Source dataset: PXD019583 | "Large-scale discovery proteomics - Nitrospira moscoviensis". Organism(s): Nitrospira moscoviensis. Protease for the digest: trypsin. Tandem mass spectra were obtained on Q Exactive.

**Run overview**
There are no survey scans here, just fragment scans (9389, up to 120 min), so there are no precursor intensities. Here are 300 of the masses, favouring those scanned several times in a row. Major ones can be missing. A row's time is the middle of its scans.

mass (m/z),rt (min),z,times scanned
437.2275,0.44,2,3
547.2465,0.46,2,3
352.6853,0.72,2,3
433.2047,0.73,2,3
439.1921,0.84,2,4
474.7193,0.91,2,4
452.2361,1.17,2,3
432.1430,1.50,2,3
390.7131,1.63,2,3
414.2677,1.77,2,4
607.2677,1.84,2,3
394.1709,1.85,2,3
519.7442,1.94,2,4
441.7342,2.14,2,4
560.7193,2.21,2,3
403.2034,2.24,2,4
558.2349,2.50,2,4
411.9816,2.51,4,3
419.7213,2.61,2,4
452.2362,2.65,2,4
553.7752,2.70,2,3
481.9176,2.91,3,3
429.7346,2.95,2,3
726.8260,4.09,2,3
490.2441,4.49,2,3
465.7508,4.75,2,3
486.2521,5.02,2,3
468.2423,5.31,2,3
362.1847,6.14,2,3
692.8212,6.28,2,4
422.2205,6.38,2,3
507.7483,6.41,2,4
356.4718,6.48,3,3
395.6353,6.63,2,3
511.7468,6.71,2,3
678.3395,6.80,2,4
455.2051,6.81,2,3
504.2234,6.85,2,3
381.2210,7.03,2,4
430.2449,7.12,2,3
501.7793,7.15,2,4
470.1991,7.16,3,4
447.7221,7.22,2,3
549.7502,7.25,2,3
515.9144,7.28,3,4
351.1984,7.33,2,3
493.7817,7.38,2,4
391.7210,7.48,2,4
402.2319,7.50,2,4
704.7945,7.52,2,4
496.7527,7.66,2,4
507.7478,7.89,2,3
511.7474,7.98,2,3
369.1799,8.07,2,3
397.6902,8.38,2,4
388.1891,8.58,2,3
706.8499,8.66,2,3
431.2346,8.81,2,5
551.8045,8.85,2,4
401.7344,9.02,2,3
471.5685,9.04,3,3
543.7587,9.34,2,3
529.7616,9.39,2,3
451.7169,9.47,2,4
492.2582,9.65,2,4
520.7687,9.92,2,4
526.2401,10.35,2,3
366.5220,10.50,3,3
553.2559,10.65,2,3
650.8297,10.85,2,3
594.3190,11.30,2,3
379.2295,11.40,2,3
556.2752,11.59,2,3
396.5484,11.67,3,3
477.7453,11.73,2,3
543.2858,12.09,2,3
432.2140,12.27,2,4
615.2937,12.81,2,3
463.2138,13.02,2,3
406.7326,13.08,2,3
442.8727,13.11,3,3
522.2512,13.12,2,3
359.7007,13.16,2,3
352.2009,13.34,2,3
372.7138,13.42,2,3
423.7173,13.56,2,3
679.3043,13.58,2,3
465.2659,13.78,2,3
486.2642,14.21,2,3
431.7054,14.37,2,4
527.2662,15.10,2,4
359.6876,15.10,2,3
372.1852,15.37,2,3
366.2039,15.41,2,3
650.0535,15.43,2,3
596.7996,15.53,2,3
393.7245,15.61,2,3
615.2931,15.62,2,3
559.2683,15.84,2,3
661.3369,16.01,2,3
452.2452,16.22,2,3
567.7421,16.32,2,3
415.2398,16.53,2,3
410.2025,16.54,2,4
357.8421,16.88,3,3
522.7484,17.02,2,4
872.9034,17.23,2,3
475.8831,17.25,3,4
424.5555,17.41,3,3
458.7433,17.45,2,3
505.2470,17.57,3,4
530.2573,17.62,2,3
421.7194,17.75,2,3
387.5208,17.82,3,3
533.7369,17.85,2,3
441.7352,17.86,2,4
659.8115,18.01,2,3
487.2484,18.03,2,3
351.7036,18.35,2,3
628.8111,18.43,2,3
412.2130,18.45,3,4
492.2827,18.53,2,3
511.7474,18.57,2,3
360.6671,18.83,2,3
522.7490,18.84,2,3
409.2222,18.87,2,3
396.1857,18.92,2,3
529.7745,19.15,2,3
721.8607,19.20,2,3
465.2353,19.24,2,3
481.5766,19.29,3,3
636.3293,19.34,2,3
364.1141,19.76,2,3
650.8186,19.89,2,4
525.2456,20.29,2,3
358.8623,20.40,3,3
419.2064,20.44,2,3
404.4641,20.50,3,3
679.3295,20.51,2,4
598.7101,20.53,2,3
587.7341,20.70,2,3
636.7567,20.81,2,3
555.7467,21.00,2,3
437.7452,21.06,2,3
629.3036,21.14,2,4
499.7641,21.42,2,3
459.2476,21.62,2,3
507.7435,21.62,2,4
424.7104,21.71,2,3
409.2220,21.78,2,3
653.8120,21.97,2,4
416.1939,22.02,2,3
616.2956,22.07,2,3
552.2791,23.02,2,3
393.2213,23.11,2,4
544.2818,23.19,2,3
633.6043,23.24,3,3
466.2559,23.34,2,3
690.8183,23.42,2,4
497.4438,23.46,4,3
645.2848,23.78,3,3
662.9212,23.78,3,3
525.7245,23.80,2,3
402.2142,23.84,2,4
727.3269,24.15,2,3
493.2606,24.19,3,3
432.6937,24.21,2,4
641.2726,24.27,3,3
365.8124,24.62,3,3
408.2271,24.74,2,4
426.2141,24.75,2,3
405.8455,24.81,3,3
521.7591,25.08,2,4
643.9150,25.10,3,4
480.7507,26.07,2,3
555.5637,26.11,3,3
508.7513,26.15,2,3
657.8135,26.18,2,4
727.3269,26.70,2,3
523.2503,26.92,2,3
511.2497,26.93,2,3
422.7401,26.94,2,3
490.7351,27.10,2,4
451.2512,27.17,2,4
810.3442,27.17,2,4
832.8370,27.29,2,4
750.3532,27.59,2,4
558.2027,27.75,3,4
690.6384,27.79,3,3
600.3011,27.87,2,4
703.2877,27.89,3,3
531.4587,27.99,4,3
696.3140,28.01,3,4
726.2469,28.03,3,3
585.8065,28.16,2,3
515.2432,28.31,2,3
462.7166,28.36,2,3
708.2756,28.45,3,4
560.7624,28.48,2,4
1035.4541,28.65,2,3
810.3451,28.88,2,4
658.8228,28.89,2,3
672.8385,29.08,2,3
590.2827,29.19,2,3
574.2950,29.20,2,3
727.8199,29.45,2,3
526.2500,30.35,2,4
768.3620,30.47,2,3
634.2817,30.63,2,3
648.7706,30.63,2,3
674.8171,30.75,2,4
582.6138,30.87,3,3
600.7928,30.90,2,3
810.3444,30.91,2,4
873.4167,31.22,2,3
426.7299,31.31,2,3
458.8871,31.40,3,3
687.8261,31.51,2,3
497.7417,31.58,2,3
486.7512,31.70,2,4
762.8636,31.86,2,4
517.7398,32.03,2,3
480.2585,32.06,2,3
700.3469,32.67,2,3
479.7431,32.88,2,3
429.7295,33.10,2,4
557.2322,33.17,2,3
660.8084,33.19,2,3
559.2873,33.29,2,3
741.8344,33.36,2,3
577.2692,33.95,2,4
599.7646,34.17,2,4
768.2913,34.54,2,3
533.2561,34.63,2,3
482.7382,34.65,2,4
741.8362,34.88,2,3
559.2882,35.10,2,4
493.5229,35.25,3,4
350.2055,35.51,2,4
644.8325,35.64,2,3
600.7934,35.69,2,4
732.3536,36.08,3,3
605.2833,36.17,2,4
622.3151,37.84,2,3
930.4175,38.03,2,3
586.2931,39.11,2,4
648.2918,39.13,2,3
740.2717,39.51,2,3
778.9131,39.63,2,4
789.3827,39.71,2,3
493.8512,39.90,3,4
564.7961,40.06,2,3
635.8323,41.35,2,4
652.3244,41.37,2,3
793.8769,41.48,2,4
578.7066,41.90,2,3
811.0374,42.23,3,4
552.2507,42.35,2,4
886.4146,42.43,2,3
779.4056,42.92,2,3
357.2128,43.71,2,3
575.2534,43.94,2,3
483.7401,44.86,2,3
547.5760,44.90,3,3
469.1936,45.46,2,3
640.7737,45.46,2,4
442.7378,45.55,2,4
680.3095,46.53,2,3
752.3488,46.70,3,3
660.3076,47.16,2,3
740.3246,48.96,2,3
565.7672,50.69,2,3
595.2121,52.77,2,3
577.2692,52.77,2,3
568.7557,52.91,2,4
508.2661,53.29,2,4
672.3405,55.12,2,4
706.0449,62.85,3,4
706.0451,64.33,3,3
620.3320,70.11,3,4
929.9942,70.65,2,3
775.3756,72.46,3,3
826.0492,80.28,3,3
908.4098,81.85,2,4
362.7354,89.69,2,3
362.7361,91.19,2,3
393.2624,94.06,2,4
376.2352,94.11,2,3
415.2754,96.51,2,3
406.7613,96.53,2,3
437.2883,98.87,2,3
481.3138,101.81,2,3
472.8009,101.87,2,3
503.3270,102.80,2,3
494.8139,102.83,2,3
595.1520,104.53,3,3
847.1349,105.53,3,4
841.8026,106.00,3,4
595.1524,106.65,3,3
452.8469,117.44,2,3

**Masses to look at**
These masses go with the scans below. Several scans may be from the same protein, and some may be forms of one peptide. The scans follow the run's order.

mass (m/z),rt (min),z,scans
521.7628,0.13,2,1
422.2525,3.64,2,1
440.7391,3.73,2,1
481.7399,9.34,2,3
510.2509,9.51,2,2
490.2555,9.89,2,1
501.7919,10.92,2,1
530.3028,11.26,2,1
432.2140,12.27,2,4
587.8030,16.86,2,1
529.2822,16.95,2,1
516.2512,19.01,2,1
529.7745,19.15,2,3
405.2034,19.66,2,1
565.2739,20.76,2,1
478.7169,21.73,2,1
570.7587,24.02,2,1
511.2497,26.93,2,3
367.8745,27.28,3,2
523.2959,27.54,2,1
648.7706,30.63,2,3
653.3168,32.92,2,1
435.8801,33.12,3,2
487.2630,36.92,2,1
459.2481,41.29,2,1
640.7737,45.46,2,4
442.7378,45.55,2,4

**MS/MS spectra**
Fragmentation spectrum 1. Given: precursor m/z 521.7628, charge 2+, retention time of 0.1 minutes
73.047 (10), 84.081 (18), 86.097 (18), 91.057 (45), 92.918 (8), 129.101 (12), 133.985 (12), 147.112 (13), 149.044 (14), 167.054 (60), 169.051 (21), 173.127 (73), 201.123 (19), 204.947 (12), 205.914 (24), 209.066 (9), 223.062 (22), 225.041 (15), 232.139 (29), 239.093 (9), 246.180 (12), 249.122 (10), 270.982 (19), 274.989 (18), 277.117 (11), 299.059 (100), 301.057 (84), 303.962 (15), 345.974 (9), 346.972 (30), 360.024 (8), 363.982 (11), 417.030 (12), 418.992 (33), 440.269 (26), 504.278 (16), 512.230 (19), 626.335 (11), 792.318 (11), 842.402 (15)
Peak annotations:
147.112 y1 +K
440.269 y3 +HR
626.335 y5 +AD
842.402 y7 +TD
201.123 b2 +SL
129.101 y1-H2O
173.127 a2
84.081 Imm-K-NH3
86.097 Imm-L/I
Match: SLTDADHRK
Probability correct: 95%
Runners-up: none found
Source protein: ATP synthase subunit b (atpF, A0A0K2GI75)

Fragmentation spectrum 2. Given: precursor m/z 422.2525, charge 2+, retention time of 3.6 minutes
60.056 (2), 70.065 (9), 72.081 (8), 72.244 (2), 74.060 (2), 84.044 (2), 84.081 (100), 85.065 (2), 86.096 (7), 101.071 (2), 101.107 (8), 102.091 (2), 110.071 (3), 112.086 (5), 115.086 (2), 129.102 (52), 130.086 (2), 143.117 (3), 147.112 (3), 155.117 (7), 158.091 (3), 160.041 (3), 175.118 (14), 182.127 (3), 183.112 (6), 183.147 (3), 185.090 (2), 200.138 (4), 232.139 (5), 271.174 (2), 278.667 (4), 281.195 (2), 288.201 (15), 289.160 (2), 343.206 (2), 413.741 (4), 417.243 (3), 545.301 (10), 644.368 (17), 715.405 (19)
Peak annotations:
175.118 y1 +R
288.201 y2 +I
417.243 y3 +E
545.301 y4 +Q
644.368 y5 +V
715.405 y6 +A
200.138 b2 +KA
158.091 y1-NH3
271.174 y2-NH3
182.127 b2-H2O
183.112 b2-NH3
281.195 b3-H2O
101.107 a1
413.741 precursor-NH3++
72.081 Imm-V
84.044 Imm-E-H2O
84.081 Imm-K-NH3
86.096 Imm-L/I
101.071 Imm-Q
112.086 Imm-R-NH3
Match: KAVQEIR
Probability correct: 99%
Runners-up: none found
Source protein: ATP synthase subunit b (atpF, A0A0K2GI75)

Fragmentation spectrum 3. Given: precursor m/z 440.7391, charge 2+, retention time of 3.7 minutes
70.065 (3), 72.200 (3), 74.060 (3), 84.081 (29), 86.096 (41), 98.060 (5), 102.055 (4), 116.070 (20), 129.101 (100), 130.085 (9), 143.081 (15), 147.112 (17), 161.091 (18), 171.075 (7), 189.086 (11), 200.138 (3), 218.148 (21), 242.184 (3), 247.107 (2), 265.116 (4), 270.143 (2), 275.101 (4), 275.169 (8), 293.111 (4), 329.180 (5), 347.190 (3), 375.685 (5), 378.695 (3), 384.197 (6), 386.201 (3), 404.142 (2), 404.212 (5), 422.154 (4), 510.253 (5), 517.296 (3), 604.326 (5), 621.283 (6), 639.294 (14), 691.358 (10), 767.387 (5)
Peak annotations:
147.112 y1 +K
218.148 y2 +A
347.190 y3 +E
510.253 y4 +Y
639.294 y5 +E
767.387 y6 +K
384.197 y6++
242.184 b2 +LK
129.101 y1-H2O
130.085 y1-NH3
200.138 y2-H2O
329.180 y3-H2O
621.283 y5-H2O
375.685 y6-NH3++
404.142 internal EYE-H2O
422.154 internal EYE
84.081 Imm-K-NH3
86.096 Imm-L/I
102.055 Imm-E
Match: LKEYEAK
Probability correct: 99%
Runners-up: none found
Source protein: ATP synthase subunit b (atpF, A0A0K2GI75)
Another precursor seems to contribute: STSSIEGAK [z=2] - b2 189.086, y3 275.169, y4 404.212, y5 517.296, y6 604.326, y7 691.358

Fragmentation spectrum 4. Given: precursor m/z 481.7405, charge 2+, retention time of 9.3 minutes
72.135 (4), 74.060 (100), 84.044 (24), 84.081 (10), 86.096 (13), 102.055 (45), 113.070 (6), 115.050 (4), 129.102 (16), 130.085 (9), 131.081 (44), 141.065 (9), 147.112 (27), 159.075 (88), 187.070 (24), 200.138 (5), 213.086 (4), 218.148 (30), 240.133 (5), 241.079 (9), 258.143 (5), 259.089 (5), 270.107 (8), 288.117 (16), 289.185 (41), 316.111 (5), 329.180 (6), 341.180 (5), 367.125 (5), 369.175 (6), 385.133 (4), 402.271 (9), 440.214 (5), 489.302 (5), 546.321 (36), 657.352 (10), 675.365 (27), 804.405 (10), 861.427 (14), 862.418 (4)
Peak annotations:
147.112 y1 +K
218.148 y2 +A
289.185 y3 +A
402.271 y4 +I
489.302 y5 +S
546.321 y6 +G
675.365 y7 +E
804.405 y8 +E
861.427 y9 +G
159.075 b2 +TG
288.117 b3 +E
129.102 y1-H2O
130.085 y1-NH3
200.138 y2-H2O
657.352 y7-H2O
329.180 y7-H2O++
141.065 b2-H2O
270.107 b3-H2O
74.060 a1
131.081 a2
187.070 internal GE
240.133 internal GSI-H2O
241.079 internal EE-H2O
258.143 internal GSI
259.089 internal EE
316.111 internal GEE
84.044 Imm-E-H2O
84.081 Imm-K-NH3
86.096 Imm-L/I
102.055 Imm-E
Match: TGEEGSIAAK
Probability correct: 99%
Runners-up: none found
Source protein: Putative Nitrite oxidoreductase, cytochrome c containing membrane subunit (NITMOv2_3640, A0A0K2GHE3)

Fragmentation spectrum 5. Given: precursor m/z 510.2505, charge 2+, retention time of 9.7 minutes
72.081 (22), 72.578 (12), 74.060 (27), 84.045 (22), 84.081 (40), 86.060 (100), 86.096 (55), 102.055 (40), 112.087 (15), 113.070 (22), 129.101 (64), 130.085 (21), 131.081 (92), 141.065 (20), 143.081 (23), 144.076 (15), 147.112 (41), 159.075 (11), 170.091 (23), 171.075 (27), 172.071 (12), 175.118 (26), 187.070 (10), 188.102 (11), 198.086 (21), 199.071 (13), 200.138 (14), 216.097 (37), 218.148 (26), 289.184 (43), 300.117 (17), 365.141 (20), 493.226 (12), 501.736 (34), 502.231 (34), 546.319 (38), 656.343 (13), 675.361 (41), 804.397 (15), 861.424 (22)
Relative to scan 4, this peptide measures about 57.02 Da heavier. The peaks in common include that scan's y1, y2, y3, y6, y7, y8 and y9. Moved by the same mass: that scan's b2 to 216.097.
Peak annotations:
147.112 y1 +K
218.148 y2 +A
289.184 y3 +A
546.319 y6 +GSI
675.361 y7 +E
804.397 y8 +E
861.424 y9 +G
159.075 b1 +[+57.0215]-T
216.097 b2 +G
129.101 y1-H2O
130.085 y1-NH3
200.138 y2-H2O
198.086 b2-H2O
131.081 a1
188.102 a2
501.736 precursor-NH3++
143.081 internal AA
187.070 internal GE
74.060 Imm-T
84.045 Imm-E-H2O
84.081 Imm-K-NH3
86.096 Imm-L/I
102.055 Imm-E
Match: [+57.0215]-TGEEGSIAAK
Probability correct: 85%
Runners-up: none of these [15%]
Source protein: Putative Nitrite oxidoreductase, cytochrome c containing membrane subunit (NITMOv2_3640, A0A0K2GHE3)

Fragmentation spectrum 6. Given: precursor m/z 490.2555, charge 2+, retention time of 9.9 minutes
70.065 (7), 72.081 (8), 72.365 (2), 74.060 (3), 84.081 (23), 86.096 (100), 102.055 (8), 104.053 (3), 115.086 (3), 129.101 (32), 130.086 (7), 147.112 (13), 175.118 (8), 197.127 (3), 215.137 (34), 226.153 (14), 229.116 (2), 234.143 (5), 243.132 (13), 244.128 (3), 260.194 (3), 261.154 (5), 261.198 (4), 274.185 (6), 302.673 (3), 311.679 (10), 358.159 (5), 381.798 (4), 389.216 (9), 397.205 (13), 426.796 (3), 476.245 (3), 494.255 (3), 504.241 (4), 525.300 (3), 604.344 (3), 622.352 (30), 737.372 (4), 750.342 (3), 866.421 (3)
Peak annotations:
147.112 y1 +K
234.143 y2 +S
397.205 y3 +Y
525.300 y4 +K
622.352 y5 +P
311.679 y5++
737.372 y6 +D
866.421 y7 +E
243.132 b2 +LE
358.159 b3 +D
129.101 y1-H2O
130.086 y1-NH3
604.344 y5-H2O
302.673 y5-H2O++
215.137 a2
226.153 internal PK
389.216 internal PKY
476.245 internal PKYS
504.241 internal DPKY
70.065 Imm-P
84.081 Imm-K-NH3
86.096 Imm-L/I
102.055 Imm-E
Match: LEDPKYSK
Probability correct: 99%
Runners-up: none found
Source protein: Putative dihem cytochrome c (NITMOv2_3642, A0A0K2GGR8)

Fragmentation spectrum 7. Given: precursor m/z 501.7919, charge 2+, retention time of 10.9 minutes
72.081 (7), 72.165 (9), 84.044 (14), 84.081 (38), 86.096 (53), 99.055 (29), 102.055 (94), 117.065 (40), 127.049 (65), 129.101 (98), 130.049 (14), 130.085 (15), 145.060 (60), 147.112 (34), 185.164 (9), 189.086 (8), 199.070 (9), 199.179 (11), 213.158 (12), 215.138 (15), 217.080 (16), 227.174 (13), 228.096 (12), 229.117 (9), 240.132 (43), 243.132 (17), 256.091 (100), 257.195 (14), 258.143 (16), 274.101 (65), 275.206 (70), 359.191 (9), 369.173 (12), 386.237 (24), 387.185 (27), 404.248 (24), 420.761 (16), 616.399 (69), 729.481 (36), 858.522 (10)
Peak annotations:
147.112 y1 +K
275.206 y2 +K
404.248 y3 +E
616.399 y5 +IV
729.481 y6 +L
858.522 y7 +E
145.060 b2 +GS
274.101 b3 +E
387.185 b4 +L
129.101 y1-H2O
130.085 y1-NH3
257.195 y2-H2O
386.237 y3-H2O
420.761 y7-H2O++
127.049 b2-H2O
256.091 b3-H2O
369.173 b4-H2O
117.065 a2
359.191 a4
185.164 internal IV-CO
189.086 internal SE-CO
199.070 internal SE-H2O
199.179 internal LI-CO
213.158 internal IV
215.138 internal EL-CO
217.080 internal SE
227.174 internal LI
229.117 internal VE
240.132 internal EK-H2O
243.132 internal EL
258.143 internal EK
72.081 Imm-V
84.044 Imm-E-H2O
84.081 Imm-K-NH3
86.096 Imm-L/I
102.055 Imm-E
Match: GSELIVEKK
Probability correct: 99%
Runners-up: none found
Source protein: Putative Nitrite oxidoreductase, cytochrome c containing membrane subunit (NITMOv2_3640, A0A0K2GHE3)

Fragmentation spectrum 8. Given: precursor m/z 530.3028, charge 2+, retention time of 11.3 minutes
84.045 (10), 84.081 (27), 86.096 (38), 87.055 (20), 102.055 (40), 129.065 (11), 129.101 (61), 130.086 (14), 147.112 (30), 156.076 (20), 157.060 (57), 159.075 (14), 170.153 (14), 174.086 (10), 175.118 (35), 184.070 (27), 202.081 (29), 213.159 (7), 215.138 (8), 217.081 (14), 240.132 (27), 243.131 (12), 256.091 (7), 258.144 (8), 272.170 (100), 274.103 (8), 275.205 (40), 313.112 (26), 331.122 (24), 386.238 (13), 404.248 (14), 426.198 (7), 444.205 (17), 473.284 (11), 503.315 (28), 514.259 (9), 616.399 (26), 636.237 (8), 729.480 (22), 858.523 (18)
Relative to scan 7, the neutral mass is about 57.02 Da heavier. Shared peaks include that scan's y1, y2, y3, y5, y6 and y7. Moved by the same mass: scan 7's b2 to 202.081, b3 to 331.122, b4 to 444.205.
Peak annotations:
147.112 y1 +K
275.205 y2 +K
404.248 y3 +E
503.315 y4 +V
616.399 y5 +I
729.480 y6 +L
858.523 y7 +E
473.284 y8++ +S
202.081 b2 +[+57.0215]-GS
331.122 b3 +E
444.205 b4 +L
129.101 y1-H2O
130.086 y1-NH3
386.238 y3-H2O
184.070 b2-H2O
313.112 b3-H2O
426.198 b4-H2O
87.055 a1
174.086 a2
213.159 internal IV
215.138 internal EL-CO
217.081 internal SE
240.132 internal EK-H2O
243.131 internal EL
258.144 internal EK
84.045 Imm-E-H2O
84.081 Imm-K-NH3
86.096 Imm-L/I
102.055 Imm-E
Match: [+57.0215]-GSELIVEKK
Probability correct: 85%
Runners-up: none of these [15%]
Source protein: Putative Nitrite oxidoreductase, cytochrome c containing membrane subunit (NITMOv2_3640, A0A0K2GHE3)

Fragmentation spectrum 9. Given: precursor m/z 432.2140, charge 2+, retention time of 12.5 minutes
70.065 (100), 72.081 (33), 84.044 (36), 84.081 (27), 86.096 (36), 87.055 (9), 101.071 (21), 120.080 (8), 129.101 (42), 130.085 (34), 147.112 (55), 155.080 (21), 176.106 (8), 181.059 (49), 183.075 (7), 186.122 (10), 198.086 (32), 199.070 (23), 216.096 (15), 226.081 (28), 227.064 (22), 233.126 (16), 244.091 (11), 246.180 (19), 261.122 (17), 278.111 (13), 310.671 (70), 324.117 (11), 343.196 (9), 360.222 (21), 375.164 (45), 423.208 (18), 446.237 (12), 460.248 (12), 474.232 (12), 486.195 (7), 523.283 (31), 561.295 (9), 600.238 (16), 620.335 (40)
Peak annotations:
147.112 y1 +K
246.180 y2 +V
360.222 y3 +N
523.283 y4 +Y
620.335 y5 +P
310.671 y5++
244.091 b2 +QD
129.101 y1-H2O
130.085 y1-NH3
343.196 y3-NH3
226.081 b2-H2O
227.064 b2-NH3
324.117 b3-NH3
486.195 b4-H2O
600.238 b5-H2O
101.071 a1
216.096 a2
423.208 precursor-H2O++
233.126 internal PY-CO
261.122 internal PY
278.111 internal YN
375.164 internal PYN
474.232 internal PYNV
70.065 Imm-P
72.081 Imm-V
84.044 Imm-Q-NH3
84.081 Imm-K-NH3
87.055 Imm-N
Match: QDPYNVK
Probability correct: 99%
Runners-up: none found
Source protein: Putative Nitrite oxidoreductase, cytochrome c containing membrane subunit (NITMOv2_3640, A0A0K2GHE3)

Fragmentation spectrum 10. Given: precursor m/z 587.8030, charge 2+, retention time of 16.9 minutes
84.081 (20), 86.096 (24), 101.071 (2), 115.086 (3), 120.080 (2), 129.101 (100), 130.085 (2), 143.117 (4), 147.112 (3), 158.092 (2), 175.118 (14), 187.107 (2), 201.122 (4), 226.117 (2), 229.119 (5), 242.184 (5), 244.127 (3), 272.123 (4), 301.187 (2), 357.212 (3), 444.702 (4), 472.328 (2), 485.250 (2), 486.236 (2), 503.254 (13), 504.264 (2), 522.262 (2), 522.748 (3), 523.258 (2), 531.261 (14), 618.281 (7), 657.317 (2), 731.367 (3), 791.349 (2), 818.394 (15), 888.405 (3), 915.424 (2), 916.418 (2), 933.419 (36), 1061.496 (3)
Peak annotations:
175.118 y1 +R
503.254 y4 +QAE
618.281 y5 +D
731.367 y6 +L
818.394 y7 +S
933.419 y8 +D
531.261 y9++ +K
242.184 b2 +IK
357.212 b3 +D
158.092 y1-NH3
522.748 y9-NH3++
201.122 internal SL
229.119 internal LD
244.127 internal KD
84.081 Imm-K-NH3
86.096 Imm-L/I
101.071 Imm-Q
Match: IKDSLDQAER
Probability correct: 99%
Runners-up: none found
Source protein: ATP synthase subunit b (atpF, A0A0K2GI75)

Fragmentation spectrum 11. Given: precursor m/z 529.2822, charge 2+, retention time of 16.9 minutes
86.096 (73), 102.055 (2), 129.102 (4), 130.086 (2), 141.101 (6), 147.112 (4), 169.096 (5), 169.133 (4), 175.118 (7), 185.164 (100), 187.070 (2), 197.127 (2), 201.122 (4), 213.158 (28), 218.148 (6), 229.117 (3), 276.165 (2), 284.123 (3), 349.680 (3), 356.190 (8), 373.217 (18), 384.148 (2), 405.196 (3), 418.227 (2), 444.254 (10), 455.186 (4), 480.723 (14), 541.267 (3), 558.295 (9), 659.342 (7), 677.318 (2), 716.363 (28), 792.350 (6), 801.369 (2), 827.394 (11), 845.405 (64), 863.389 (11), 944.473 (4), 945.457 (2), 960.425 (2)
Peak annotations:
175.118 y1 +R
276.165 y2 +T
373.217 y3 +P
444.254 y4 +A
558.295 y5 +N
659.342 y6 +T
716.363 y7 +G
845.405 y8 +E
944.473 y9 +V
213.158 b2 +LV
356.190 y3-NH3
541.267 y5-NH3
349.680 y7-H2O++
827.394 y8-H2O
185.164 a2
141.101 internal AP-CO
169.096 internal AP
187.070 internal EG
201.122 internal VE-CO
229.117 internal VE
86.096 Imm-L/I
102.055 Imm-E
Match: LVEGTNAPTR
Probability correct: 99%
Runners-up: none found
Source protein: Putative dihem cytochrome c (NITMOv2_3642, A0A0K2GGR8)

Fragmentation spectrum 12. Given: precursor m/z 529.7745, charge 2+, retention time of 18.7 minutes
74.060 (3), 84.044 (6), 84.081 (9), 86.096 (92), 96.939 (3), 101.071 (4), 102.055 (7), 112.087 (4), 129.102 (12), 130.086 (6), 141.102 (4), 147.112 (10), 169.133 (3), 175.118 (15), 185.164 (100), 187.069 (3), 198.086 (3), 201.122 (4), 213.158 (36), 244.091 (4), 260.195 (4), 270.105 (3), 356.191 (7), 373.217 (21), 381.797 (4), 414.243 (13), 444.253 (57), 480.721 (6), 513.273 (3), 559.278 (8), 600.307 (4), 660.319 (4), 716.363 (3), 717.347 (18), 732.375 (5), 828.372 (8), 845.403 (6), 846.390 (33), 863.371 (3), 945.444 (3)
Relative to scan 11, the neutral mass is about 0.98 Da heavier. The peaks in common include that scan's b2, y1, y3 and y4. Shifted by that mass: that scan's y5 to 559.278, y7 to 717.347, y8 to 846.390.
Peak annotations:
175.118 y1 +R
373.217 y3 +PT
444.253 y4 +A
559.278 y5 +N[+0.9840]
717.347 y7 +GT
846.390 y8 +E
213.158 b2 +LV
356.191 y3-NH3
828.372 y8-H2O
185.164 a2
187.069 internal EG
74.060 Imm-T
84.044 Imm-E-H2O
86.096 Imm-L/I
102.055 Imm-E
112.087 Imm-R-NH3
Match: LVEGTN[+0.9840]APTR
Probability correct: 99%
Runners-up: none found
Source protein: Putative dihem cytochrome c (NITMOv2_3642, A0A0K2GGR8)

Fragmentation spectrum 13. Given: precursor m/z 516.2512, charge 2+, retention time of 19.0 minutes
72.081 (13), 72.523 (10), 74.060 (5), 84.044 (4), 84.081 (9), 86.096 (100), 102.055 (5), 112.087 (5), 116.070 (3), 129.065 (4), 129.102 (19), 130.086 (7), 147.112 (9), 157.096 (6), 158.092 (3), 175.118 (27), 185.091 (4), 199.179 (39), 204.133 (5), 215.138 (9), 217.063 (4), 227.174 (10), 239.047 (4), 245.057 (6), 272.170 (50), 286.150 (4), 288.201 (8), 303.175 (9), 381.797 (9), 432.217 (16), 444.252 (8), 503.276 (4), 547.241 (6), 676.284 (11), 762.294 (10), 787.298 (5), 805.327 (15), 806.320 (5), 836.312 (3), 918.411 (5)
Peak annotations:
175.118 y1 +R
303.175 y2 +Q
432.217 y3 +E
547.241 y4 +N[+0.9840]
676.284 y5 +E
805.327 y6 +E
918.411 y7 +L
227.174 b2 +LL
158.092 y1-NH3
286.150 y2-NH3
199.179 a2
84.044 Imm-E-H2O
86.096 Imm-L/I
102.055 Imm-E
112.087 Imm-R-NH3
Match: LLEEN[+0.9840]EQR
Probability correct: 99%
Runners-up: none found
Source protein: ATP synthase subunit b (atpF, A0A0K2GI75)

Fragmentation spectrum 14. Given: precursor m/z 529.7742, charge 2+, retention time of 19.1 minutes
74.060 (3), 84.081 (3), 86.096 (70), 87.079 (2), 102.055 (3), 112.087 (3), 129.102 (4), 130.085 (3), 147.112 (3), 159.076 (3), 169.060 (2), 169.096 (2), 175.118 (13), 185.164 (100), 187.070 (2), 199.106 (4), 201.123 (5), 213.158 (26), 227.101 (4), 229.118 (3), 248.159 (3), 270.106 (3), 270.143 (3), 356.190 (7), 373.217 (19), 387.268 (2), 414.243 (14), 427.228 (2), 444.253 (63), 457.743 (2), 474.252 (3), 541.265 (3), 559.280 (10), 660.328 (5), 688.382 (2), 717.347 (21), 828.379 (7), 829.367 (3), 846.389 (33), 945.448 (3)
Same precursor as scan 12 and at about the same time. The peaks in common include scan 12's b2, y1, y3, y4, y5, y7 and y8.
Peak annotations:
175.118 y1 +R
373.217 y3 +PT
444.253 y4 +A
559.280 y5 +N[+0.9840]
660.328 y6 +T
717.347 y7 +G
846.389 y8 +E
213.158 b2 +LV
356.190 y3-NH3
427.228 y4-NH3
541.265 y5-H2O
828.379 y8-H2O
829.367 y8-NH3
185.164 a2
159.076 internal GT
169.060 internal EG-H2O
169.096 internal AP
187.070 internal EG
199.106 internal PT
201.123 internal VE-CO
229.118 internal VE
270.143 internal APT
74.060 Imm-T
86.096 Imm-L/I
102.055 Imm-E
112.087 Imm-R-NH3
Match: LVEGTN[+0.9840]APTR
Probability correct: 99%
Runners-up: none found
Source protein: Putative dihem cytochrome c (NITMOv2_3642, A0A0K2GGR8)

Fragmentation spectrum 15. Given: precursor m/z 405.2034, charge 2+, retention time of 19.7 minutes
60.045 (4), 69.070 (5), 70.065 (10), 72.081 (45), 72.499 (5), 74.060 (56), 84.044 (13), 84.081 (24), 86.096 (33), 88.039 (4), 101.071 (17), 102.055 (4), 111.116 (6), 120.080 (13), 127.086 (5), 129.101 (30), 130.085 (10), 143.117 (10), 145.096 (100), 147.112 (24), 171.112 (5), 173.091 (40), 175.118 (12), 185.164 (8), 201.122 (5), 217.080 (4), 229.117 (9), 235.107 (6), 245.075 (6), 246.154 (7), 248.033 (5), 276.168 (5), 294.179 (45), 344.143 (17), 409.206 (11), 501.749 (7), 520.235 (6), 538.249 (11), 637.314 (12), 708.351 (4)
Peak annotations:
147.112 y1 +K
294.179 y2 +F
409.206 y3 +D
538.249 y4 +E
637.314 y5 +V
708.351 y6 +A
173.091 b2 +TA
129.101 y1-H2O
130.085 y1-NH3
276.168 y2-H2O
520.235 y4-H2O
74.060 a1
145.096 a2
143.117 internal AV-CO
171.112 internal AV
201.122 internal VE-CO
217.080 internal ED-CO
229.117 internal VE
245.075 internal ED
344.143 internal VED
72.081 Imm-V
84.044 Imm-E-H2O
84.081 Imm-K-NH3
88.039 Imm-D
102.055 Imm-E
120.080 Imm-F
Match: TAVEDFK
Probability correct: 99%
Runners-up: none found
Source protein: Sulfopyruvate decarboxylase, alpha subunit (comD, A0A0K2G8W0)

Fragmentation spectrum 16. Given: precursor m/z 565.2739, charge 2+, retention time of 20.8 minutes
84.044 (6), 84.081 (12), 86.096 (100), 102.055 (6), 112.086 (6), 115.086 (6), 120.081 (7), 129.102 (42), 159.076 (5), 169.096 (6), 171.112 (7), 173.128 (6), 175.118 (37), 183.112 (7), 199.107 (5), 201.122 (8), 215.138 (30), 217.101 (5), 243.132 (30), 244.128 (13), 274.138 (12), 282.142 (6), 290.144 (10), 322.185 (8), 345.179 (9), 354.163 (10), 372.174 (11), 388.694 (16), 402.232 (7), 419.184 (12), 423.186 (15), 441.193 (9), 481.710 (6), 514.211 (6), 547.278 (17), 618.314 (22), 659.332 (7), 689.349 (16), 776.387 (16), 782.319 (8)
Peak annotations:
175.118 y1 +R
290.144 y2 +D
419.184 y3 +E
547.278 y4 +K
618.314 y5 +A
689.349 y6 +A
345.179 y6++
776.387 y7 +S
388.694 y7++
354.163 b3 +[-17.0265]-QEL
441.193 b4 +S
423.186 b4-H2O
84.044 a1
159.076 internal SA
173.128 internal LS-CO
183.112 internal LS-H2O
201.122 internal LS
215.138 internal EL-CO
243.132 internal EL
84.081 Imm-K-NH3
86.096 Imm-L/I
102.055 Imm-E
112.086 Imm-R-NH3
Match: [-17.0265]-QELSAAKEDR
Probability correct: 99%
Runners-up: none found
Source protein: Uncharacterized protein (NITMOv2_2068, A0A0K2GC11)

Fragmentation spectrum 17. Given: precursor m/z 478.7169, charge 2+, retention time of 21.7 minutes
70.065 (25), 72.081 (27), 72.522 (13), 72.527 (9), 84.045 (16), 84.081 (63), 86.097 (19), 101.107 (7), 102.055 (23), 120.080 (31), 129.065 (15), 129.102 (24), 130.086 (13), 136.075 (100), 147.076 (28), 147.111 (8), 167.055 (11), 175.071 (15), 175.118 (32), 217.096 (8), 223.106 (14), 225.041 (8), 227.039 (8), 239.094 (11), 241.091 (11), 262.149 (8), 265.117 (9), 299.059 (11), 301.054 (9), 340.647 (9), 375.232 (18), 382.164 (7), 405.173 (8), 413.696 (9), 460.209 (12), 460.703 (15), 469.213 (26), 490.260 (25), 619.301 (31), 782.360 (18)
Peak annotations:
175.118 y1 +R
262.149 y2 +S
375.232 y3 +I
490.260 y4 +D
619.301 y5 +E
782.360 y6 +Y
175.071 b2 +SS
147.076 a2
84.045 Imm-E-H2O
86.097 Imm-L/I
102.055 Imm-E
136.075 Imm-Y
Match: SSYEDISR
Probability correct: 99%
Runners-up: none found
Source protein: Aconitate hydratase A (acnA, A0A0K2G845)

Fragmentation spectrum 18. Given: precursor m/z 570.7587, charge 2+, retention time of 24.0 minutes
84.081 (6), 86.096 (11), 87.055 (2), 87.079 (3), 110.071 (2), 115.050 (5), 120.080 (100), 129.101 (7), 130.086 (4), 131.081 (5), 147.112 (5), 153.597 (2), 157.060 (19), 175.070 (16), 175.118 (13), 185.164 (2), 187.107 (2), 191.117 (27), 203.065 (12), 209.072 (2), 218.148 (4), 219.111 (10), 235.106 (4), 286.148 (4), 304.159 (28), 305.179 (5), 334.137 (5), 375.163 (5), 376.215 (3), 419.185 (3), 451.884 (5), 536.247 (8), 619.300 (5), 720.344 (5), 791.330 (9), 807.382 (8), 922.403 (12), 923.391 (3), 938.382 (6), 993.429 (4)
Peak annotations:
175.118 y1 +R
304.159 y2 +E
419.185 y3 +D
619.300 y5 +TV
720.344 y6 +T
807.382 y7 +S
922.403 y8 +D
219.111 b2 +FA
334.137 b3 +D
286.148 y2-H2O
191.117 a2
175.070 internal DS-CO
203.065 internal DS
120.080 Imm-F
Match: FADSTTVDER
Probability correct: 99%
Runners-up: none found
Source protein: Putative Nitrite oxidoreductase, cytochrome c containing membrane subunit (NITMOv2_3640, A0A0K2GHE3)

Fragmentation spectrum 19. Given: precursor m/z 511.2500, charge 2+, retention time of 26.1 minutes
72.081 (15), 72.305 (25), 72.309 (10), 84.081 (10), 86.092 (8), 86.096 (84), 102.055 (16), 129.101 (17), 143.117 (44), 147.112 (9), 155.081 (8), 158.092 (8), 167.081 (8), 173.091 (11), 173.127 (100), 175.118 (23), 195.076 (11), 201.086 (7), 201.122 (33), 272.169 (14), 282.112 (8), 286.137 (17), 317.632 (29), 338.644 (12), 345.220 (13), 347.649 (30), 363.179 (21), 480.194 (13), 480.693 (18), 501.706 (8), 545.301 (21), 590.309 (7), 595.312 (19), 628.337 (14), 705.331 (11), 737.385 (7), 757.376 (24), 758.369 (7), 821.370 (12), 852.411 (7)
Peak annotations:
175.118 y1 +R
345.220 y3 +GL
545.301 y5 +AE
821.370 y7 +EM[+15.9949]
201.122 b2 +SI
158.092 y1-NH3
628.337 y6-CH4SO
757.376 y7-CH4SO
173.127 a2
86.096 Imm-L/I
102.055 Imm-E
Match: SIEM[+15.9949]AEGLR
Probability correct: 98%
Runners-up: none found
Source protein: Uncharacterized protein (NITMOv2_3620, A0A0K2GHC3)

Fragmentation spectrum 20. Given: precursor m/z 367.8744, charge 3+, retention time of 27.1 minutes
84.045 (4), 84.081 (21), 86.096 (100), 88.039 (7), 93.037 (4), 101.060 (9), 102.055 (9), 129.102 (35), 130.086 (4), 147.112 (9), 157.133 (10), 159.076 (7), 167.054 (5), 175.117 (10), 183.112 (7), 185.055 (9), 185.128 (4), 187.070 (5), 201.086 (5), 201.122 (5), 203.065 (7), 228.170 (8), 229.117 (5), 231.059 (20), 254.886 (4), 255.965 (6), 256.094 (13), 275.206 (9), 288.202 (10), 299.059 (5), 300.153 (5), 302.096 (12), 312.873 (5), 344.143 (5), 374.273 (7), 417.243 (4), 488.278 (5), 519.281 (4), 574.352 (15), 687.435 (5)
Peak annotations:
147.112 y1 +K
275.206 y2 +K
374.273 y3 +V
574.352 y5 +AE
687.435 y6 +L
229.117 b2 +LD
344.143 b3 +D
129.102 y1-H2O
130.086 y1-NH3
201.122 a2
300.153 internal DAL
302.096 internal DDA
84.045 Imm-E-H2O
84.081 Imm-K-NH3
86.096 Imm-L/I
88.039 Imm-D
102.055 Imm-E
Match: LDDALAEVKK
Probability correct: 99%
Runners-up: none found
Source protein: Uncharacterized protein (NITMOv2_3620, A0A0K2GHC3)

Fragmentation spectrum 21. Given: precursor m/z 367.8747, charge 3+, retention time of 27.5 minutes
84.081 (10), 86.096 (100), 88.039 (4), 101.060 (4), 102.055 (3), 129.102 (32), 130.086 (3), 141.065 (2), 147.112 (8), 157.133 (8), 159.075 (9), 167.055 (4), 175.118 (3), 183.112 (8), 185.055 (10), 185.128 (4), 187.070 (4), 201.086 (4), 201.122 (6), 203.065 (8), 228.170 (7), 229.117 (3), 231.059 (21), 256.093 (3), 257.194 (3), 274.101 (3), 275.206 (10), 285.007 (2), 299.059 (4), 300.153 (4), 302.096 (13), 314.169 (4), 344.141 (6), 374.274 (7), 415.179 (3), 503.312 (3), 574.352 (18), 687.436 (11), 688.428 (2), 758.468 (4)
The same precursor as scan 20 and at about the same time. Recurring here: that scan's b2, b3, y1, y2, y3, y5 and y6.
Peak annotations:
147.112 y1 +K
275.206 y2 +K
374.274 y3 +V
503.312 y4 +E
574.352 y5 +A
687.436 y6 +L
758.468 y7 +A
229.117 b2 +LD
344.141 b3 +D
415.179 b4 +A
129.102 y1-H2O
130.086 y1-NH3
257.194 y2-H2O
201.122 a2
157.133 internal AL-CO
159.075 internal DA-CO
185.128 internal AL
187.070 internal DA
201.086 internal AE
203.065 internal DD-CO
228.170 internal VK
231.059 internal DD
300.153 internal DAL
302.096 internal DDA
314.169 internal LAE
84.081 Imm-K-NH3
86.096 Imm-L/I
88.039 Imm-D
102.055 Imm-E
Match: LDDALAEVKK
Probability correct: 99%
Runners-up: none found
Source protein: Uncharacterized protein (NITMOv2_3620, A0A0K2GHC3)

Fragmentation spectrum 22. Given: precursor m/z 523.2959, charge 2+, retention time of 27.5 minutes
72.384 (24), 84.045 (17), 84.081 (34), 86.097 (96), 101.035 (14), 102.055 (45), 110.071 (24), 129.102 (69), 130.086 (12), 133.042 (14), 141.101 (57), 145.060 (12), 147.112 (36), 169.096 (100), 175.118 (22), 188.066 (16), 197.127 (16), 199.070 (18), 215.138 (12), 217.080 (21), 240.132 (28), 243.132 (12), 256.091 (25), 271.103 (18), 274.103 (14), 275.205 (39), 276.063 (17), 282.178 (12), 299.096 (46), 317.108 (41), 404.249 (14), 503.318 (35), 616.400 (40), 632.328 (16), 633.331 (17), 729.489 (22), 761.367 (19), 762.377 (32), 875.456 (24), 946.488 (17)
Relative to scan 7, the neutral mass is about 43.01 Da heavier. Shared peaks include that scan's y1, y2, y3, y5 and y6. Shifted by that mass: scan 7's b2 to 188.066, b3 to 317.108.
Peak annotations:
147.112 y1 +K
275.205 y2 +K
404.249 y3 +E
503.318 y4 +V
616.400 y5 +I
729.489 y6 +L
101.035 b1 +[+43.0058]-G
188.066 b2 +S
317.108 b3 +E
129.102 y1-H2O
130.086 y1-NH3
299.096 b3-H2O
84.045 Imm-E-H2O
84.081 Imm-K-NH3
86.097 Imm-L/I
102.055 Imm-E
Match: [+43.0058]-GSELIVEKK
Probability correct: 75%
Runners-up: none of these [25%]
Source protein: Putative Nitrite oxidoreductase, cytochrome c containing membrane subunit (NITMOv2_3640, A0A0K2GHE3), if the peptide is right

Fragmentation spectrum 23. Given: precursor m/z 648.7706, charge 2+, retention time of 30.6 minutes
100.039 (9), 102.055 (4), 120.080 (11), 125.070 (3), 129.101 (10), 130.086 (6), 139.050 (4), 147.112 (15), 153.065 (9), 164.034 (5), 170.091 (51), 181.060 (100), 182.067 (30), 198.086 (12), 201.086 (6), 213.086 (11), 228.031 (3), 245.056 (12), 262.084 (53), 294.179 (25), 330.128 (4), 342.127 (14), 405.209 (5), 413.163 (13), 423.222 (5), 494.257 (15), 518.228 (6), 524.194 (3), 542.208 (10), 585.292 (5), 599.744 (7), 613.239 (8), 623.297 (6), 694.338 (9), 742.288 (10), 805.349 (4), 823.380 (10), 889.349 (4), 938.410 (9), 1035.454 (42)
Peak annotations:
147.112 y1 +K
294.179 y2 +F
423.222 y3 +E
494.257 y4 +A
623.297 y5 +E
694.338 y6 +A
823.380 y7 +E
938.410 y8 +D
1035.454 y9 +P
518.228 y9++
262.084 b2 +NM[+15.9949]
129.101 y1-H2O
130.086 y1-NH3
405.209 y3-H2O
198.086 b2-CH4SO
245.056 b2-NH3
201.086 internal EA
213.086 internal PD
330.128 internal EAE
342.127 internal PDE
413.163 internal PDEA
542.208 internal PDEAE
613.239 internal PDEAEA
102.055 Imm-E
120.080 Imm-F
Match: NM[+15.9949]PDEAEAEFK
Probability correct: 99%
Runners-up: none found
Source protein: Uncharacterized protein (NITMOv2_3620, A0A0K2GHC3)

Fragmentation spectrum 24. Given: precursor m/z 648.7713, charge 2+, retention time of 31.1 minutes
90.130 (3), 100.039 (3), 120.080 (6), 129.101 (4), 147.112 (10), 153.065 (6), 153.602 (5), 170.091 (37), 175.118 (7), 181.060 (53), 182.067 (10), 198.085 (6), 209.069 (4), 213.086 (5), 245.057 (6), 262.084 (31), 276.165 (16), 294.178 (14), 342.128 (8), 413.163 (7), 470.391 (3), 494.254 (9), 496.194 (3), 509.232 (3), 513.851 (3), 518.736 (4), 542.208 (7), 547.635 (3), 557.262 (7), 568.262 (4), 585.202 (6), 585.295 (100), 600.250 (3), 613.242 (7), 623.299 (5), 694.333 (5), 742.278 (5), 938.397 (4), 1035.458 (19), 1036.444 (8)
Same precursor as scan 23 and at about the same time. The peaks in common include that scan's b2, y1, y2, y4, y5, y6, y8 and y9.
Peak annotations:
147.112 y1 +K
294.178 y2 +F
494.254 y4 +AE
623.299 y5 +E
694.333 y6 +A
938.397 y8 +DE
1035.458 y9 +P
262.084 b2 +NM[+15.9949]
129.101 y1-H2O
509.232 y9-H2O++
198.085 b2-CH4SO
245.057 b2-NH3
585.202 b5-H2O
342.128 internal PDE
413.163 internal PDEA
613.242 internal PDEAEA
120.080 Imm-F
Match: NM[+15.9949]PDEAEAEFK
Probability correct: 99%
Runners-up: none found
Source protein: Uncharacterized protein (NITMOv2_3620, A0A0K2GHC3)

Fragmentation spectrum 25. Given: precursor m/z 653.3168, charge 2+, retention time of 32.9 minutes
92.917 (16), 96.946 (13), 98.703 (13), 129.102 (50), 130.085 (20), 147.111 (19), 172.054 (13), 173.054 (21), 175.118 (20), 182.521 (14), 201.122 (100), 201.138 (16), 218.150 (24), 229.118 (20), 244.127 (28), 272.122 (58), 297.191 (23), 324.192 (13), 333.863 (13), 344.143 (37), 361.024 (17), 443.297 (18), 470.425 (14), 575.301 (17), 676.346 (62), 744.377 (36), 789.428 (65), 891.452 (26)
Peak annotations:
147.111 y1 +K
443.297 y4 +PAK
744.377 y7 +GDE
891.452 y8 +F
229.118 b2 +DL
344.143 b3 +D
129.102 y1-H2O
130.085 y1-NH3
201.122 a2
297.191 internal PAK
Match: DLDAFGDEPAKK
Probability correct: 95%
Runners-up: none found
Source protein: Gamma-glutamyl phosphate reductase (proA, A0A0K2GFW8)

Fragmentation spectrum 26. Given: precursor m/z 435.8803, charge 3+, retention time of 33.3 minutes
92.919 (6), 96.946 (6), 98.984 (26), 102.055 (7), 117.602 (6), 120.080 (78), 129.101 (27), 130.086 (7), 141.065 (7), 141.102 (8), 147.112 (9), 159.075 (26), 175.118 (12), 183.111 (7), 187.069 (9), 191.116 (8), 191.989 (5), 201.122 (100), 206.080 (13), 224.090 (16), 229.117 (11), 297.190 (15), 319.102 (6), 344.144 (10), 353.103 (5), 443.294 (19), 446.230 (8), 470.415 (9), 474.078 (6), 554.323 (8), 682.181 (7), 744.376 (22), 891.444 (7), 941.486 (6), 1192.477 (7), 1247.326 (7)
Same neutral mass as scan 25, at another charge and at about the same time. Shared peaks include scan 25's b2, b3, y1, y4, y7 and y8.
Peak annotations:
147.112 y1 +K
443.294 y4 +PAK
744.376 y7 +GDE
891.444 y8 +F
446.230 y8++
229.117 b2 +DL
344.144 b3 +D
129.101 y1-H2O
130.086 y1-NH3
554.323 y5-H2O
201.122 a2
159.075 internal DA-CO
187.069 internal DA
297.190 internal PAK
102.055 Imm-E
120.080 Imm-F
Match: DLDAFGDEPAKK
Probability correct: 95%
Runners-up: none found
Source protein: Gamma-glutamyl phosphate reductase (proA, A0A0K2GFW8)

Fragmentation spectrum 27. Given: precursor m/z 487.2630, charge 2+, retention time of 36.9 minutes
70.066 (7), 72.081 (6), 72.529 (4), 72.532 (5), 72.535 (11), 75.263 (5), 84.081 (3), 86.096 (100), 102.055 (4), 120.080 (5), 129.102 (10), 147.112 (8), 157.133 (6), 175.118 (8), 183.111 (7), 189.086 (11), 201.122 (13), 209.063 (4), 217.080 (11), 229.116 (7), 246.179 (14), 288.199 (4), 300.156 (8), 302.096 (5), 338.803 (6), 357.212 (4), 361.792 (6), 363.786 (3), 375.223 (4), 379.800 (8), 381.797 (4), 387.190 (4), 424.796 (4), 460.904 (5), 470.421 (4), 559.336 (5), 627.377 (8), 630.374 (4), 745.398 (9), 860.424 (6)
Compared with scan 20, this peptide measures about 128.09 Da lighter. Shared peaks include that scan's b2 and y1. Shifted by that mass: scan 20's y3 to 246.179 (y2 here), y6 to 559.336 (y5 here).
Peak annotations:
147.112 y1 +K
246.179 y2 +V
375.223 y3 +E
559.336 y5 +LA
630.374 y6 +A
745.398 y7 +D
860.424 y8 +D
229.116 b2 +LD
129.102 y1-H2O
357.212 y3-H2O
201.122 a2
302.096 internal DDA
72.081 Imm-V
84.081 Imm-K-NH3
86.096 Imm-L/I
102.055 Imm-E
Match: LDDALAEVK
Probability correct: 99%
Runners-up: none found
Source protein: Uncharacterized protein (NITMOv2_3620, A0A0K2GHC3)

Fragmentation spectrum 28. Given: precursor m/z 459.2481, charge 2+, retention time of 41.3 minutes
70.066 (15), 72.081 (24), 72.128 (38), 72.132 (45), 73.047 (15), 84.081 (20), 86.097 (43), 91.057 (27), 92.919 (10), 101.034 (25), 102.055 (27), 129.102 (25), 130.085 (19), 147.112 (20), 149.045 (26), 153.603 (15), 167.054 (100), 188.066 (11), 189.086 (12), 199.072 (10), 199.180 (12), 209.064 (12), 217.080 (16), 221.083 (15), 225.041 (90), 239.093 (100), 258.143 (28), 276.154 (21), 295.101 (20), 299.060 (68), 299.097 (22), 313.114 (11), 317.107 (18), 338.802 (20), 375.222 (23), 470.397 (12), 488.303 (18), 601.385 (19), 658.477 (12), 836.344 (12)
Peak annotations:
147.112 y1 +K
276.154 y2 +E
375.222 y3 +V
488.303 y4 +I
601.385 y5 +L
101.034 b1 +[+43.0058]-G
188.066 b2 +S
317.107 b3 +E
129.102 y1-H2O
130.085 y1-NH3
258.143 y2-H2O
299.097 b3-H2O
72.081 Imm-V
84.081 Imm-K-NH3
86.097 Imm-L/I
102.055 Imm-E
Match: [+43.0058]-GSELIVEK
Probability correct: 85%
Runners-up: none of these [15%]
Source protein: Putative Nitrite oxidoreductase, cytochrome c containing membrane subunit (NITMOv2_3640, A0A0K2GHE3)

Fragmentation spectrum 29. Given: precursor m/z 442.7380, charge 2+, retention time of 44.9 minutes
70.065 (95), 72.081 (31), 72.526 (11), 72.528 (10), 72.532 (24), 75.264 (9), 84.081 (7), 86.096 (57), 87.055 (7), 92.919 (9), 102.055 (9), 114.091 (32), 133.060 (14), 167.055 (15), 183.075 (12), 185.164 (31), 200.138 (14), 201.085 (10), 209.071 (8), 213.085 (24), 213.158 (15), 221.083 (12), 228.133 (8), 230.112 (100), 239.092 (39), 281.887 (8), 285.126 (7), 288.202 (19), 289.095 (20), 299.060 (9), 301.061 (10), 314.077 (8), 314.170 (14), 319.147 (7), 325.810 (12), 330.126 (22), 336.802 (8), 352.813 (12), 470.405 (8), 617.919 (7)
Peak annotations:
133.060 y1 +N
230.112 y2 +P
213.158 b2 +LV
213.085 y2-NH3
185.164 a2
183.075 internal EA-H2O
201.085 internal EA
314.170 internal AEI
70.065 Imm-P
72.081 Imm-V
86.096 Imm-L/I
87.055 Imm-N
102.055 Imm-E
Match: LVEAEIPN
Probability correct: 90%
Runners-up: none found
Source protein: Activator of Hsp90 ATPase 1 family protein (NITMOv2_1380, A0A0K2GB41)

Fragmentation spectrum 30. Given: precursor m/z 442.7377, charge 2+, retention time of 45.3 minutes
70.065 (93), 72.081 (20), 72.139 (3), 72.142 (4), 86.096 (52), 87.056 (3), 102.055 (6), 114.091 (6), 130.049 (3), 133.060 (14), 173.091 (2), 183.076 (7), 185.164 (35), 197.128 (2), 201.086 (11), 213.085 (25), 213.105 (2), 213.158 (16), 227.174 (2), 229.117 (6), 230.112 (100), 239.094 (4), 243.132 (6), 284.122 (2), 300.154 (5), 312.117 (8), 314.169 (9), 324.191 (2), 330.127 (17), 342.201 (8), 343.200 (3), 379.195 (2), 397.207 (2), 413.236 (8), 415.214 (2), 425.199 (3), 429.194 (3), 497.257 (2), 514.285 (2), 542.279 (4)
Same precursor as scan 29 and at about the same time. Shared peaks include scan 29's b2, y1 and y2.
Peak annotations:
133.060 y1 +N
230.112 y2 +P
343.200 y3 +I
213.158 b2 +LV
342.201 b3 +E
413.236 b4 +A
542.279 b5 +E
213.085 y2-NH3
324.191 b3-H2O
185.164 a2
514.285 a5
173.091 internal EA-CO
183.076 internal EA-H2O
201.086 internal EA
229.117 internal VE
243.132 internal EI
300.154 internal VEA
312.117 internal EAE-H2O
314.169 internal AEI
330.127 internal EAE
429.194 internal VEAE
70.065 Imm-P
72.081 Imm-V
86.096 Imm-L/I
87.056 Imm-N
102.055 Imm-E
Match: LVEAEIPN
Probability correct: 99%
Runners-up: none found
Source protein: Activator of Hsp90 ATPase 1 family protein (NITMOv2_1380, A0A0K2GB41)

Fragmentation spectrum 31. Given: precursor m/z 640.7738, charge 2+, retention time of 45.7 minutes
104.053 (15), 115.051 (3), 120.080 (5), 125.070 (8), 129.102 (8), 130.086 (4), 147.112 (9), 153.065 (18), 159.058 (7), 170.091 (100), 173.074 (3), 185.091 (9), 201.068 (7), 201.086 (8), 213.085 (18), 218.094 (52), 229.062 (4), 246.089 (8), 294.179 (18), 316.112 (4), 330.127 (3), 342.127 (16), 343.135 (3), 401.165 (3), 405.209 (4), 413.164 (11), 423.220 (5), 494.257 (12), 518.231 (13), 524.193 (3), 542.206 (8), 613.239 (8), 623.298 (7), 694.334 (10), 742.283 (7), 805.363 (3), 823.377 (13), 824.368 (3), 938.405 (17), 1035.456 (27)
Compared with scan 23, this peptide measures about 15.99 Da lighter. The peaks in common include that scan's y3, y4, y5, y6, y7, y8, y9 and y9++. Shifted by that mass: that scan's b2 to 246.089.
Peak annotations:
147.112 y1 +K
294.179 y2 +F
423.220 y3 +E
494.257 y4 +A
623.298 y5 +E
694.334 y6 +A
823.377 y7 +E
938.405 y8 +D
1035.456 y9 +P
518.231 y9++
246.089 b2 +NM
129.102 y1-H2O
130.086 y1-NH3
405.209 y3-H2O
805.363 y7-H2O
229.062 b2-NH3
218.094 a2
185.091 internal PD-CO
201.086 internal EA
213.085 internal PD
316.112 internal DEA
330.127 internal EAE
342.127 internal PDE
401.165 internal EAEA
413.164 internal PDEA
542.206 internal PDEAE
613.239 internal PDEAEA
104.053 Imm-M
120.080 Imm-F
Match: NMPDEAEAEFK
Probability correct: 99%
Runners-up: none found
Source protein: Uncharacterized protein (NITMOv2_3620, A0A0K2GHC3)

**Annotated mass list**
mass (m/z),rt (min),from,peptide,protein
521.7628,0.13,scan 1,SLTDADHRK,atpF
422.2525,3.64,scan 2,KAVQEIR,atpF
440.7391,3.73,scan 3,LKEYEAK,atpF
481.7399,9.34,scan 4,TGEEGSIAAK,"Putative Nitrite oxidoreductase, cytochrome c containing membrane subunit (A0A0K2GHE3)"
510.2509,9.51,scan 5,[+57.0215]-TGEEGSIAAK,"Putative Nitrite oxidoreductase, cytochrome c containing membrane subunit (A0A0K2GHE3)"
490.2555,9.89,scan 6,LEDPKYSK,Putative dihem cytochrome c (A0A0K2GGR8)
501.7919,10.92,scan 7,GSELIVEKK,"Putative Nitrite oxidoreductase, cytochrome c containing membrane subunit (A0A0K2GHE3)"
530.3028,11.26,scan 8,[+57.0215]-GSELIVEKK,"Putative Nitrite oxidoreductase, cytochrome c containing membrane subunit (A0A0K2GHE3)"
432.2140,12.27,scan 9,QDPYNVK,"Putative Nitrite oxidoreductase, cytochrome c containing membrane subunit (A0A0K2GHE3)"
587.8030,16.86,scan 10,IKDSLDQAER,atpF
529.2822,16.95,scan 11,LVEGTNAPTR,Putative dihem cytochrome c (A0A0K2GGR8)
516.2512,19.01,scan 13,LLEEN[+0.9840]EQR,atpF
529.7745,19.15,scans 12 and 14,LVEGTN[+0.9840]APTR,Putative dihem cytochrome c (A0A0K2GGR8)
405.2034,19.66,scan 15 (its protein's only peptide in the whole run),TAVEDFK,comD (rests on one peptide)
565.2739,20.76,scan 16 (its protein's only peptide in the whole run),[-17.0265]-QELSAAKEDR,Uncharacterized protein (A0A0K2GC11) (rests on one peptide)
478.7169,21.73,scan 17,SSYEDISR,acnA
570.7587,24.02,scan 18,FADSTTVDER,"Putative Nitrite oxidoreductase, cytochrome c containing membrane subunit (A0A0K2GHE3)"
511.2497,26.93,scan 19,SIEM[+15.9949]AEGLR,Uncharacterized protein (A0A0K2GHC3)
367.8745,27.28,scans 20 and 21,LDDALAEVKK,Uncharacterized protein (A0A0K2GHC3)
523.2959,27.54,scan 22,[+43.0058]-GSELIVEKK (uncertain),"Putative Nitrite oxidoreductase, cytochrome c containing membrane subunit (A0A0K2GHE3), if the peptide is right"
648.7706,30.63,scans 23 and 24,NM[+15.9949]PDEAEAEFK,Uncharacterized protein (A0A0K2GHC3)
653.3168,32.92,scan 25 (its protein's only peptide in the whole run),DLDAFGDEPAKK,proA (rests on one peptide)
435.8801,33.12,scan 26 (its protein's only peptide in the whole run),DLDAFGDEPAKK,proA (rests on one peptide)
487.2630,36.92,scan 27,LDDALAEVK,Uncharacterized protein (A0A0K2GHC3)
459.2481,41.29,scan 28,[+43.0058]-GSELIVEK,"Putative Nitrite oxidoreductase, cytochrome c containing membrane subunit (A0A0K2GHE3)"
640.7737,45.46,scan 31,NMPDEAEAEFK,Uncharacterized protein (A0A0K2GHC3)
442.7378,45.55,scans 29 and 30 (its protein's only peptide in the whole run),LVEAEIPN,Activator of Hsp90 ATPase 1 family protein (A0A0K2GB41) (rests on one peptide)

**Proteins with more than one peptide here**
- Scans 1, 2, 3, 10 and 13: 5 peptides of ATP synthase subunit b (atpF, A0A0K2GI75). These scans cover residues 46-55, 64-70, 92-99, 121-127 and 145-153 of its 168 residues.
- Scans 4, 5, 7, 8, 9, 18 and 28: 5 peptides of Putative Nitrite oxidoreductase, cytochrome c containing membrane subunit (NITMOv2_3640, A0A0K2GHE3). These scans cover residues 191-199, 241-247, 265-274 and 402-411 of its 591 residues. Scan 22 may belong here too.
- Scans 6, 11, 12 and 14: 2 peptides of Putative dihem cytochrome c (NITMOv2_3642, A0A0K2GGR8). These scans cover residues 196-203 and 358-367 of its 437 residues.
- Scans 19, 20, 21, 23, 24, 27 and 31: 4 peptides of Uncharacterized protein (NITMOv2_3620, A0A0K2GHC3). These scans cover residues 60-78 and 100-110 of its 270 residues.